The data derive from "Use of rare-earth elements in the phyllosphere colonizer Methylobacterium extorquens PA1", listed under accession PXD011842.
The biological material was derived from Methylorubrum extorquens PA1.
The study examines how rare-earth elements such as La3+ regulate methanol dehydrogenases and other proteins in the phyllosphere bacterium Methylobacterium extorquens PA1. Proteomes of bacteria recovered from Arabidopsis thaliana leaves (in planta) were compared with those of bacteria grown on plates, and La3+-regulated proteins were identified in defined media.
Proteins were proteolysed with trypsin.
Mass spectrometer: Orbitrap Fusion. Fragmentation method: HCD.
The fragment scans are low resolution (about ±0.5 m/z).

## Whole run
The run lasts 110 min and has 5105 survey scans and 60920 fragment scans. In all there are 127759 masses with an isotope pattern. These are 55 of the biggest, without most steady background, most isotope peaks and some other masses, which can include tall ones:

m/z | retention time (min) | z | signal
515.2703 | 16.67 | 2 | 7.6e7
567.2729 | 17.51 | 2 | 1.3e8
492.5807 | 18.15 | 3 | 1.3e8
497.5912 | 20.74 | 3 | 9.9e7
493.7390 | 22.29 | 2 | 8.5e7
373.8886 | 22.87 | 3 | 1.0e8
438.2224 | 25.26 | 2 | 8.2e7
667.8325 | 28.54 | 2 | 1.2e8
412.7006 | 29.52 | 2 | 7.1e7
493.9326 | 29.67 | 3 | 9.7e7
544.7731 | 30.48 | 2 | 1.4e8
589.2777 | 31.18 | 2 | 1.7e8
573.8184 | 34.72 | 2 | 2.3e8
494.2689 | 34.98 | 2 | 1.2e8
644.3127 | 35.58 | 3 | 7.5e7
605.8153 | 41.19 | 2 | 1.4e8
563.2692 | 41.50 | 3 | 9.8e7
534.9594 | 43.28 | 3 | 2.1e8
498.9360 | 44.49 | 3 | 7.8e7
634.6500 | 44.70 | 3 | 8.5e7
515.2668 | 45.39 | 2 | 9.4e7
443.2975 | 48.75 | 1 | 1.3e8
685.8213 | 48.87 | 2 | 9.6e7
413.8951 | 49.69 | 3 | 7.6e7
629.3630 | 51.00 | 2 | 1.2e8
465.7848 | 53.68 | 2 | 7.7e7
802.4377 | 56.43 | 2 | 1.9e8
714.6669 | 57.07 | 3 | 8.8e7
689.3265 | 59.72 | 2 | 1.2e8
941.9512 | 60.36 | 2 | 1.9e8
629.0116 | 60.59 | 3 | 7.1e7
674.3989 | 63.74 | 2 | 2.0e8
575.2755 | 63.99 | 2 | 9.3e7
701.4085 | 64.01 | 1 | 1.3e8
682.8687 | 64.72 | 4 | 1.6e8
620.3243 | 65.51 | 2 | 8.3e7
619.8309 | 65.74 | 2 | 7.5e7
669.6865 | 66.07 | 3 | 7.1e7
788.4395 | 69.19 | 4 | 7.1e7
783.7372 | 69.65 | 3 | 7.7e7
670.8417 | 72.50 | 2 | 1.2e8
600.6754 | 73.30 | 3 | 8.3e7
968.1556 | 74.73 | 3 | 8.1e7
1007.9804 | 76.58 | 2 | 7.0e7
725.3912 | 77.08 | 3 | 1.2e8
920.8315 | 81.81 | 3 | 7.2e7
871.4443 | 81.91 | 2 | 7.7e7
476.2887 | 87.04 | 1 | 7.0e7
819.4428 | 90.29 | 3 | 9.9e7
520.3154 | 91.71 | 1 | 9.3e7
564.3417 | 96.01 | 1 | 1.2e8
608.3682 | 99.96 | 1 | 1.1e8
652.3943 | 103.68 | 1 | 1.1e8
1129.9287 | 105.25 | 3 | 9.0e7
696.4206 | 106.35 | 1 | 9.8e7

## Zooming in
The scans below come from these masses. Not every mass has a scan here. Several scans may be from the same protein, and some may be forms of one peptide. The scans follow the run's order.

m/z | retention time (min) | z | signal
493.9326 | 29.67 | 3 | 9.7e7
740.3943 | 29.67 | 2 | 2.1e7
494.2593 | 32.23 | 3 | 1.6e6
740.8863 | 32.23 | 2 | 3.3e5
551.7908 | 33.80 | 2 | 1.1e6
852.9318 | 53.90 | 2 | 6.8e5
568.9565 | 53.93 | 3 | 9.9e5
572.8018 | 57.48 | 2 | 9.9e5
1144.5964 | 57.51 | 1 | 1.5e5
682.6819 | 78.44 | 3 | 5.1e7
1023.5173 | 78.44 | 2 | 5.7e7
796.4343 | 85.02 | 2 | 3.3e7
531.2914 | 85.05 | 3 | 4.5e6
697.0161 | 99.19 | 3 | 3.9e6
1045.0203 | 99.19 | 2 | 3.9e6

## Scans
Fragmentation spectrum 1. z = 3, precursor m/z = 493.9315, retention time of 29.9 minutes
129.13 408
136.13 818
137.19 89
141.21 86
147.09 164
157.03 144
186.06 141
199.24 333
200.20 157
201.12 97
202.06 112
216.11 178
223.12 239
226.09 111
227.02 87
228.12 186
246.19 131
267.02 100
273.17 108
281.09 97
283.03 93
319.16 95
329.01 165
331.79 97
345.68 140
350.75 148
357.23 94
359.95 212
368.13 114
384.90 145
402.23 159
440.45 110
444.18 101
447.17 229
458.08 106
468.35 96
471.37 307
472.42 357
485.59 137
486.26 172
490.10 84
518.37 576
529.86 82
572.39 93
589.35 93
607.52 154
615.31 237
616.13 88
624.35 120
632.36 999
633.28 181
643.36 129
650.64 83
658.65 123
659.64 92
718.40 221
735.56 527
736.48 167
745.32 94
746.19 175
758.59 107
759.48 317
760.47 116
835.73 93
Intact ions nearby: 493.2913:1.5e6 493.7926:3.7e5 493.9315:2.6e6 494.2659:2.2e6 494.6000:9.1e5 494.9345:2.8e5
Interpretation: YSKLDQINASNVK [99%]
Source protein: Putative PQQ-linked dehydrogenase (TK0001_4166, A0A2N9ATZ4, Methylorubrum extorquens)
Ion assignments:
m/z 129.13: y1-H2O
m/z 136.13: Imm-Y
m/z 147.09: y1
m/z 223.12: a2
m/z 246.19: y2
m/z 368.13: b6²⁺
m/z 447.17: y4
m/z 518.37: y5
m/z 589.35: b5-H2O
m/z 615.31: y11²⁺ or y6-NH3
m/z 632.36: y6
m/z 633.28: y6+i
m/z 735.56: b6
m/z 736.48: b6+i
m/z 745.32: y7

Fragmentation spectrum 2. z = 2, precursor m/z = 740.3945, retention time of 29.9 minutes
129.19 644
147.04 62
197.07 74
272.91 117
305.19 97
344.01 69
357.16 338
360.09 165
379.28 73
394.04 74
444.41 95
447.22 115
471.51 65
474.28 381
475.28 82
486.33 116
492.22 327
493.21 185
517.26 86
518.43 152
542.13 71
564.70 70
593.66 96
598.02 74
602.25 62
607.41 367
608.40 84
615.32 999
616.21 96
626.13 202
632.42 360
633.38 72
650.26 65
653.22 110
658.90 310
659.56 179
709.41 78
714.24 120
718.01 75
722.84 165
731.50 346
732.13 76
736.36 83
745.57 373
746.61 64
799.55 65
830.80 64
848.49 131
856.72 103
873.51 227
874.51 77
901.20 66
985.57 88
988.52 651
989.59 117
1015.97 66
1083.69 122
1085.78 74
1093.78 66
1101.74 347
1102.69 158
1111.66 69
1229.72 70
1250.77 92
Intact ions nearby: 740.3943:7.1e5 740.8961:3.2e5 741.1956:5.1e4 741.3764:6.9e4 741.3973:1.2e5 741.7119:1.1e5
The same neutral mass as scan 1, in a different charge state and at about the same time. The peaks in common include that scan's y1, y4, y5, y6 and y7.
Interpretation: YSKLDQINASNVK [99%]
Source protein: Putative PQQ-linked dehydrogenase (TK0001_4166, A0A2N9ATZ4, Methylorubrum extorquens)
Ion assignments:
m/z 129.19: y1-H2O
m/z 147.04: y1
m/z 360.09: y3
m/z 379.28: b3
m/z 447.22: y4
m/z 474.28: b4-H2O
m/z 492.22: b4
m/z 518.43: y5
m/z 607.41: b5
m/z 608.40: b5+i
m/z 615.32: y11²⁺ or y6-NH3
m/z 632.42: y6
m/z 633.38: y6+i
m/z 658.90: y12²⁺
m/z 731.50: precursor-H2O²⁺
m/z 745.57: y7
m/z 746.61: y7+i
m/z 848.49: b7
m/z 873.51: y8
m/z 874.51: y8+i
m/z 988.52: y9
m/z 989.59: y9+i
m/z 1083.69: y10-H2O
m/z 1101.74: y10
m/z 1229.72: y11

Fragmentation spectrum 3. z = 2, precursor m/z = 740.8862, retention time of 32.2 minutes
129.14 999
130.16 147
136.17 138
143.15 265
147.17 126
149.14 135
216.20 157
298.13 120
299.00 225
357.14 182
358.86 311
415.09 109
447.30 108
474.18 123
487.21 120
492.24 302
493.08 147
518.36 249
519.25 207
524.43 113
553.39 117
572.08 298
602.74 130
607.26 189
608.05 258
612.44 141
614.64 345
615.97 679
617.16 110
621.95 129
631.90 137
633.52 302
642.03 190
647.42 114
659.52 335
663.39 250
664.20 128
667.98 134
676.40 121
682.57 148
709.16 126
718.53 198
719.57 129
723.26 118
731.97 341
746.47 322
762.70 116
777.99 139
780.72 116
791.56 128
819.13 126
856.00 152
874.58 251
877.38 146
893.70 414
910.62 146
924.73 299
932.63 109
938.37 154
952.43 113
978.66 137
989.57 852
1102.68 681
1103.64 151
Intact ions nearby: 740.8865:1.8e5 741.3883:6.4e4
Compared with scan 2, the neutral mass is about 0.98 Da heavier. The peaks in common include scan 2's b4, y1, y4 and y5.
Interpretation: YSKLDQIN[Deamidated]ASNVK [90%]
Source protein: Putative PQQ-linked dehydrogenase (TK0001_4166, A0A2N9ATZ4, Methylorubrum extorquens)
Ion assignments:
m/z 129.14: y1-H2O
m/z 147.17: y1
m/z 447.30: y4
m/z 492.24: b4
m/z 518.36: y5
m/z 615.97: y11²⁺
m/z 633.52: y6
m/z 659.52: y12²⁺
m/z 731.97: precursor-H2O²⁺
m/z 746.47: y7
m/z 874.58: y8
m/z 989.57: y9
m/z 1102.68: y10

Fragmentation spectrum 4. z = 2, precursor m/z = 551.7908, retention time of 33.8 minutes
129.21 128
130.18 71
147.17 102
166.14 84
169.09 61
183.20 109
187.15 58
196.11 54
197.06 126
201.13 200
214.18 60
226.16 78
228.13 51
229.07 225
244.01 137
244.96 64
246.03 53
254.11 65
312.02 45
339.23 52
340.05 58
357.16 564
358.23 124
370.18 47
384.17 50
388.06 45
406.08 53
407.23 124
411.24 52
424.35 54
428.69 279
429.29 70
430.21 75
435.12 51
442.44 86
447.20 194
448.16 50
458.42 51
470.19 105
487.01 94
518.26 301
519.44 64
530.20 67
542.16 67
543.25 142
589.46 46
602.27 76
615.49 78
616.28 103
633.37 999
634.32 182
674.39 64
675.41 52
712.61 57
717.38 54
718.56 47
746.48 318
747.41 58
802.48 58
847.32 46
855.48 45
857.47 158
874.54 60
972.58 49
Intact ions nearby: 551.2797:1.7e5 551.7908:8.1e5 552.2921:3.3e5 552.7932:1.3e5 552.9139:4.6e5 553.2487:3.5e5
Relative to scan 3, the neutral mass is about 378.19 Da lighter. The peaks in common include scan 3's y1, y4, y5, y6, y7 and y8.
Interpretation: LDQIN[Deamidated]ASNVK [70%]; LDQINASN[Deamidated]VK [25%]
Source protein: Putative PQQ-linked dehydrogenase (TK0001_4166, A0A2N9ATZ4, Methylorubrum extorquens)
Ion assignments, assuming the first:
m/z 129.21: y1-H2O
m/z 147.17: y1
m/z 201.13: a2
m/z 228.13: y2-H2O
m/z 229.07: b2
m/z 339.23: b3-H2O
m/z 340.05: b3-NH3
m/z 357.16: b3
m/z 358.23: b3+i
m/z 428.69: y8-H2O²⁺
m/z 430.21: y4-NH3
m/z 442.44: a4
m/z 447.20: y4
m/z 448.16: y4+i
m/z 470.19: b4
m/z 518.26: y5
m/z 519.44: y5+i
m/z 616.28: y6-NH3
m/z 633.37: y6
m/z 634.32: y6+i
m/z 746.48: y7
m/z 747.41: y7+i
m/z 857.47: b8
m/z 874.54: y8

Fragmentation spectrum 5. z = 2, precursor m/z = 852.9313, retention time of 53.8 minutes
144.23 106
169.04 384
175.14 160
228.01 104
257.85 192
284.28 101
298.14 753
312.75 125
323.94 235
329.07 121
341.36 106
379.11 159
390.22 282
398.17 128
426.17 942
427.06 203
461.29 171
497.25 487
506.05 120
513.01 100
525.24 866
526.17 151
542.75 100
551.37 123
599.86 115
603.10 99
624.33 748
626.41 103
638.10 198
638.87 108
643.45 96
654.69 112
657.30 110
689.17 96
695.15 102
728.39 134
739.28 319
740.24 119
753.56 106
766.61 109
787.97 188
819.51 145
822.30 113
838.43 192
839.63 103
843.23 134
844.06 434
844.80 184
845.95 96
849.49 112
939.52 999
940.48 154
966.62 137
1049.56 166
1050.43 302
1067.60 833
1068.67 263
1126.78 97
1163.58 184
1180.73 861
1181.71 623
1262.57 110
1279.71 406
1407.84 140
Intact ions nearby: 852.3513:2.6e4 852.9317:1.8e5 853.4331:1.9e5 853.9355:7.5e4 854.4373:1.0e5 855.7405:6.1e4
Interpretation: PAEQVLQTVDYANTR [99%]
Source protein: Putative PQQ-linked dehydrogenase (TK0001_4166, A0A2N9ATZ4, Methylorubrum extorquens)
Ion assignments:
m/z 169.04: b2
m/z 175.14: y1
m/z 298.14: b3
m/z 390.22: y3
m/z 398.17: a4
m/z 426.17: b4
m/z 427.06: b4+i
m/z 461.29: y4
m/z 497.25: a5
m/z 525.24: b5
m/z 526.17: b5+i
m/z 624.33: y5
m/z 739.28: y6
m/z 740.24: y6+i
m/z 838.43: y7
m/z 844.06: precursor-H2O²⁺
m/z 849.49: b8-H2O
m/z 939.52: y8
m/z 940.48: y8+i
m/z 966.62: b9
m/z 1049.56: y9-H2O
m/z 1067.60: y9
m/z 1068.67: y9+i
m/z 1163.58: y10-NH3
m/z 1180.73: y10
m/z 1181.71: y10+i
m/z 1279.71: y11
m/z 1407.84: y12

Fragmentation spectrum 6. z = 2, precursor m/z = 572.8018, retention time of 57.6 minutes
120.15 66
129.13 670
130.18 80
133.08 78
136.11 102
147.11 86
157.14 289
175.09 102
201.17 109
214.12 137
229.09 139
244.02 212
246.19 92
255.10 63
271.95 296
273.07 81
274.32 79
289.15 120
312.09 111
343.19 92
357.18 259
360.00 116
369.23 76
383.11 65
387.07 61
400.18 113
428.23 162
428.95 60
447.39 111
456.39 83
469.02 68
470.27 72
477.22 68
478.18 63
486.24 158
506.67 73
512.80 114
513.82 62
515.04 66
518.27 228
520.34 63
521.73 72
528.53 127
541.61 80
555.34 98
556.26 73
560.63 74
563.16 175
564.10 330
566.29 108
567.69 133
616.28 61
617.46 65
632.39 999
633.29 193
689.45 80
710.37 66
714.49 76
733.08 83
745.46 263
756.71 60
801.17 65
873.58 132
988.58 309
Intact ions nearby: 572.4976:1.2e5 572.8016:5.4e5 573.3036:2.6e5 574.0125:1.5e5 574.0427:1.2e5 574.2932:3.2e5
Against scan 1, the neutral mass is about 335.18 Da lighter. Recurring here: that scan's y1, y2, y4, y5, y6 and y7. Shifted by that mass: scan 1's b6 to 400.18 (b3 here).
Interpretation: [Carbamyl]-LDQINASNVK [85%]
Source protein: Putative PQQ-linked dehydrogenase (TK0001_4166, A0A2N9ATZ4, Methylorubrum extorquens)
Ion assignments:
m/z 129.13: a1
m/z 147.11: y1
m/z 157.14: b1
m/z 244.02: a2
m/z 246.19: y2
m/z 271.95: b2
m/z 343.19: y3-NH3
m/z 383.11: b3-NH3
m/z 400.18: b3
m/z 447.39: y4
m/z 518.27: y5
m/z 564.10: precursor-H2O²⁺
m/z 632.39: y6
m/z 633.29: y6+i
m/z 745.46: y7
m/z 873.58: y8
m/z 988.58: y9

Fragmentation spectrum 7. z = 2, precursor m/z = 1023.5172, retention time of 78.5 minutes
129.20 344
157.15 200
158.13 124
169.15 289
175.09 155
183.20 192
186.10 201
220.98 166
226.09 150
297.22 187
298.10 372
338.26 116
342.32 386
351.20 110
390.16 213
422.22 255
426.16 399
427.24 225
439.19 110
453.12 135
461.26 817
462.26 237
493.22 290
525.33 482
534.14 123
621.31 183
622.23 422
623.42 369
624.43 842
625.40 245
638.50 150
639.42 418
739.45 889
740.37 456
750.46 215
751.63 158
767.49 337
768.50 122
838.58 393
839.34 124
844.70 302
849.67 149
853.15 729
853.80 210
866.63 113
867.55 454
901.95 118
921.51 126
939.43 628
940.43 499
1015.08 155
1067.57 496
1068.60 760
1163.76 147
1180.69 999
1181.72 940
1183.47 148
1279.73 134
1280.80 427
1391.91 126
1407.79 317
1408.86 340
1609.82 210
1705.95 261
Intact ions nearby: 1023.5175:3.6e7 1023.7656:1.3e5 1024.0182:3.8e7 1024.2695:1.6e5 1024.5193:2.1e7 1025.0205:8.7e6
Compared with scan 5, the neutral mass is about 341.17 Da heavier. Shared peaks include scan 5's y5, y6, y7, y8, y9, y10, y11 and y12. Shifted by that mass: that scan's b3 to 639.42 (b7 here), b4 to 767.49 (b8 here), b5 to 866.63 (b9 here).
Interpretation: GVANPAEQVLQTVDYANTR [99%]
Source protein: Putative PQQ-linked dehydrogenase (TK0001_4166, A0A2N9ATZ4, Methylorubrum extorquens)
Ion assignments:
m/z 129.20: a2
m/z 157.15: b2
m/z 175.09: y1
m/z 342.32: b4
m/z 422.22: b5-NH3
m/z 439.19: b5
m/z 461.26: y4
m/z 462.26: y4+i
m/z 493.22: b6-NH3
m/z 621.31: b7-H2O
m/z 624.43: y5
m/z 625.40: y5+i
m/z 639.42: b7
m/z 739.45: y6
m/z 740.37: y6+i
m/z 750.46: b8-NH3
m/z 767.49: b8
m/z 768.50: b8+i
m/z 838.58: y7
m/z 853.15: y15²⁺
m/z 866.63: b9
m/z 921.51: y8-H2O
m/z 939.43: y8
m/z 1067.57: y9
m/z 1163.76: y10-NH3
m/z 1180.69: y10
m/z 1181.72: y10+i
m/z 1279.73: y11
m/z 1407.79: y12
m/z 1408.86: y12+i

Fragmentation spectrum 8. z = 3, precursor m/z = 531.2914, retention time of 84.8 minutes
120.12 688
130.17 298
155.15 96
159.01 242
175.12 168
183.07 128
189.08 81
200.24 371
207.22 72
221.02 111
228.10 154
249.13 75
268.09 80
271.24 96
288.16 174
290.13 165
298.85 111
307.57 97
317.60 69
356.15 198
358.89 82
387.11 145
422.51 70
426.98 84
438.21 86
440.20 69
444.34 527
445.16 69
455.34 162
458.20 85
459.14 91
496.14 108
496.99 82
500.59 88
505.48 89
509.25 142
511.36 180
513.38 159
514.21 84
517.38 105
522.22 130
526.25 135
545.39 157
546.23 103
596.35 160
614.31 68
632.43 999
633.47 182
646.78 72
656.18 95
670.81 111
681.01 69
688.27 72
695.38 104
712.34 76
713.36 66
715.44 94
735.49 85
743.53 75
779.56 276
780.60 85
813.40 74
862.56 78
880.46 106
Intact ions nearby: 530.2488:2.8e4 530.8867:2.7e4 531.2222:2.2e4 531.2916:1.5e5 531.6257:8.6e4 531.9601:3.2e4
Interpretation: NLQVAWTFSTGVLR [99%]
Source protein: Putative PQQ-linked dehydrogenase (TK0001_4166, A0A2N9ATZ4, Methylorubrum extorquens)
Ion assignments:
m/z 120.12: Imm-F
m/z 159.01: Imm-W
m/z 175.12: y1
m/z 200.24: a2
m/z 228.10: b2
m/z 288.16: y2
m/z 356.15: b3
m/z 438.21: b4-NH3
m/z 444.34: y4
m/z 445.16: y4+i
m/z 455.34: b4
m/z 509.25: b5-NH3
m/z 526.25: b5
m/z 545.39: y5
m/z 614.31: y6-H2O
m/z 632.43: y6
m/z 633.47: y6+i
m/z 695.38: b6-NH3
m/z 712.34: b6
m/z 779.56: y7
m/z 780.60: y7+i
m/z 813.40: b7
m/z 862.56: y8-H2O
m/z 880.46: y8

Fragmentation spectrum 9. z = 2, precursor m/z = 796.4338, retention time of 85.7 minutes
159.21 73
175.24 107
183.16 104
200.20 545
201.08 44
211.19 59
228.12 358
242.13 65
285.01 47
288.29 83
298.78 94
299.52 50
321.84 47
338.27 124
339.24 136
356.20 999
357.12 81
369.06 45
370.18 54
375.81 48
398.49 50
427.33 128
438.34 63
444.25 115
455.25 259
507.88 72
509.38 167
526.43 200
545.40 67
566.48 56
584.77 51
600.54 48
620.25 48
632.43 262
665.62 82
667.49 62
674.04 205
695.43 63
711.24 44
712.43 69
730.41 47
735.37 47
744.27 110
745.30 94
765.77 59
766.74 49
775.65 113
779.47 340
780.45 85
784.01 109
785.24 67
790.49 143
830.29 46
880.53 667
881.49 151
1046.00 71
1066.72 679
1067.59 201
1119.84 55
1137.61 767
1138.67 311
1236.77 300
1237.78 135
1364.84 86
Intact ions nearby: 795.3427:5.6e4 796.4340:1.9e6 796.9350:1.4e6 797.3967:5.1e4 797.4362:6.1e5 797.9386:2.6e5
The same neutral mass as scan 8, at another charge. The peaks in common include that scan's b6, y1, y2, y4, y5, y6, y7 and y8.
Interpretation: NLQVAWTFSTGVLR [99%]
Source protein: Putative PQQ-linked dehydrogenase (TK0001_4166, A0A2N9ATZ4, Methylorubrum extorquens)
Ion assignments:
m/z 159.21: Imm-W
m/z 175.24: y1
m/z 200.20: a2
m/z 211.19: b2-NH3
m/z 228.12: b2
m/z 288.29: y2
m/z 338.27: b3-H2O
m/z 339.24: b3-NH3
m/z 356.20: b3
m/z 357.12: b3+i
m/z 370.18: y3-NH3
m/z 427.33: a4 or y4-NH3
m/z 438.34: b4-NH3
m/z 444.25: y4
m/z 455.25: b4
m/z 509.38: b5-NH3
m/z 526.43: b5
m/z 545.40: y5
m/z 632.43: y6
m/z 674.04: y12-H2O²⁺
m/z 695.43: b6-NH3
m/z 712.43: b6
m/z 730.41: y13-H2O²⁺
m/z 779.47: y7
m/z 780.45: y7+i
m/z 880.53: y8
m/z 881.49: y8+i
m/z 1066.72: y9
m/z 1067.59: y9+i
m/z 1137.61: y10
m/z 1138.67: y10+i
m/z 1236.77: y11
m/z 1237.78: y11+i
m/z 1364.84: y12

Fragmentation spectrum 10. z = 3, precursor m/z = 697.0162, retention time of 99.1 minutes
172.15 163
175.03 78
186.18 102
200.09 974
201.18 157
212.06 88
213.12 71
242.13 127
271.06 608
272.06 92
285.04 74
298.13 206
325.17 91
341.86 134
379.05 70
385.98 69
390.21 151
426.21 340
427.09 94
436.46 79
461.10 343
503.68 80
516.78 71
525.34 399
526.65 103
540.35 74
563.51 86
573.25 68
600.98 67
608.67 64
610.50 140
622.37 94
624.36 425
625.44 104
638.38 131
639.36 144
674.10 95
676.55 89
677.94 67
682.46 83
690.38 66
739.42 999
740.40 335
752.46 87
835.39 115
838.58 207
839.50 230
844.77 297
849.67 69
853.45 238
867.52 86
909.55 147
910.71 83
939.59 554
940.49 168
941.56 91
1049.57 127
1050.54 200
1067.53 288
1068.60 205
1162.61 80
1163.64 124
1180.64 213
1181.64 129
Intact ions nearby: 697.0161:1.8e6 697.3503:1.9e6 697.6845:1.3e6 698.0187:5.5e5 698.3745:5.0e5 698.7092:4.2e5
Compared with scan 7, the neutral mass is about 43.01 Da heavier. The peaks in common include scan 7's y1, y4, y5, y6, y7, y8, y9 and y10. Shifted by that mass: scan 7's b2 to 200.09, b7 to 682.46, b9 to 909.55.
Interpretation: [Carbamyl]-GVANPAEQVLQTVDYANTR [85%]
Source protein: Putative PQQ-linked dehydrogenase (TK0001_4166, A0A2N9ATZ4, Methylorubrum extorquens)
Ion assignments:
m/z 172.15: a2
m/z 175.03: y1
m/z 200.09: b2
m/z 271.06: b3
m/z 390.21: y3
m/z 461.10: y4
m/z 525.34: y9-H2O²⁺ or a6
m/z 624.36: y5
m/z 625.44: y5+i
m/z 682.46: b7
m/z 739.42: y6
m/z 740.40: y6+i
m/z 838.58: y7
m/z 909.55: b9
m/z 910.71: b9+i
m/z 939.59: y8
m/z 940.49: y8+i
m/z 1050.54: y9-NH3
m/z 1067.53: y9
m/z 1068.60: y9+i
m/z 1163.64: y10-NH3
m/z 1180.64: y10
m/z 1181.64: y10+i

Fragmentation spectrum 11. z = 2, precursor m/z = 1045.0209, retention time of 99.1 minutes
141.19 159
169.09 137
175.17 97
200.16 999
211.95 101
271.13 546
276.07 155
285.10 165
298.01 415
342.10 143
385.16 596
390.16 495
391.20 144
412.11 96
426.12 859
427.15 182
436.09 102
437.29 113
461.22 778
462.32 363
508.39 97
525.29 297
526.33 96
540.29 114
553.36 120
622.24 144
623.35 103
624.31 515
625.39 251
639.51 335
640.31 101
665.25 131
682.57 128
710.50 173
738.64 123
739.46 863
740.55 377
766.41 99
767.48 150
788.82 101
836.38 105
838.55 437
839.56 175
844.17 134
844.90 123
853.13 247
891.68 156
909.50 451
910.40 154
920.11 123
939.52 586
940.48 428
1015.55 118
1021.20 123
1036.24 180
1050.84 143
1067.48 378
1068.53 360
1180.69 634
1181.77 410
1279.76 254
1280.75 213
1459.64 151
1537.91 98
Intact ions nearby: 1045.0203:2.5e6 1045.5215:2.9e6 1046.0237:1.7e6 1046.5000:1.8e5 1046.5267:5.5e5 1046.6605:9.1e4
The same neutral mass as scan 10, in a different charge state and at about the same time. Shared peaks include scan 10's y3, y4, y5, y6, y7, y8, y9 and y10.
Interpretation: [Carbamyl]-GVANPAEQVLQTVDYANTR [85%]
Source protein: Putative PQQ-linked dehydrogenase (TK0001_4166, A0A2N9ATZ4, Methylorubrum extorquens)
Ion assignments:
m/z 175.17: y1
m/z 200.16: b2
m/z 271.13: b3
m/z 276.07: y2
m/z 385.16: b4
m/z 390.16: y3
m/z 391.20: y3+i
m/z 461.22: y4
m/z 525.29: a6
m/z 553.36: b6
m/z 624.31: y5
m/z 625.39: y5+i
m/z 665.25: b7-NH3
m/z 682.57: b7
m/z 739.46: y6
m/z 740.55: y6+i
m/z 838.55: y7
m/z 839.56: y7+i
m/z 844.17: y15-H2O²⁺
m/z 853.13: y15²⁺
m/z 909.50: b9
m/z 910.40: b9+i
m/z 939.52: y8
m/z 940.48: y8+i
m/z 1036.24: precursor-H2O²⁺
m/z 1067.48: y9
m/z 1180.69: y10
m/z 1181.77: y10+i
m/z 1279.76: y11
m/z 1280.75: y11+i

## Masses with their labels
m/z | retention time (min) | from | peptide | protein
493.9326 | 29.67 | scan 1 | YSKLDQINASNVK | Putative PQQ-linked dehydrogenase (A0A2N9ATZ4)
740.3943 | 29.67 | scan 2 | YSKLDQINASNVK | Putative PQQ-linked dehydrogenase (A0A2N9ATZ4)
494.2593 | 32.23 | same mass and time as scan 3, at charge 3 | YSKLDQIN[Deamidated]ASNVK | Putative PQQ-linked dehydrogenase (A0A2N9ATZ4)
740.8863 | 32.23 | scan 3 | YSKLDQIN[Deamidated]ASNVK | Putative PQQ-linked dehydrogenase (A0A2N9ATZ4)
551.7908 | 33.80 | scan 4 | LDQIN[Deamidated]ASNVK (site uncertain) | Putative PQQ-linked dehydrogenase (A0A2N9ATZ4)
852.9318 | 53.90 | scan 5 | PAEQVLQTVDYANTR | Putative PQQ-linked dehydrogenase (A0A2N9ATZ4)
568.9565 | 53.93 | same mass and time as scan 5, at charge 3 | PAEQVLQTVDYANTR | Putative PQQ-linked dehydrogenase (A0A2N9ATZ4)
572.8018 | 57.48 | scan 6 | [Carbamyl]-LDQINASNVK | Putative PQQ-linked dehydrogenase (A0A2N9ATZ4)
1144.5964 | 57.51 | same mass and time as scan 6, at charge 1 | [Carbamyl]-LDQINASNVK | Putative PQQ-linked dehydrogenase (A0A2N9ATZ4)
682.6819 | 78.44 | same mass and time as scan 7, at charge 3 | GVANPAEQVLQTVDYANTR | Putative PQQ-linked dehydrogenase (A0A2N9ATZ4)
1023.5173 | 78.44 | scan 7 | GVANPAEQVLQTVDYANTR | Putative PQQ-linked dehydrogenase (A0A2N9ATZ4)
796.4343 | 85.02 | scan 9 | NLQVAWTFSTGVLR | Putative PQQ-linked dehydrogenase (A0A2N9ATZ4)
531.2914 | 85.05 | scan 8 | NLQVAWTFSTGVLR | Putative PQQ-linked dehydrogenase (A0A2N9ATZ4)
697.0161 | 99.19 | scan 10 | [Carbamyl]-GVANPAEQVLQTVDYANTR | Putative PQQ-linked dehydrogenase (A0A2N9ATZ4)
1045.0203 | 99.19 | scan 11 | [Carbamyl]-GVANPAEQVLQTVDYANTR | Putative PQQ-linked dehydrogenase (A0A2N9ATZ4)

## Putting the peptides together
- Scans 1, 2, 3, 4, 5, 6, 7, 8, 9, 10 and 11: 5 peptides of Putative PQQ-linked dehydrogenase (TK0001_4166, A0A2N9ATZ4, Methylorubrum extorquens). These scans cover residues 33-78 of its 606 residues.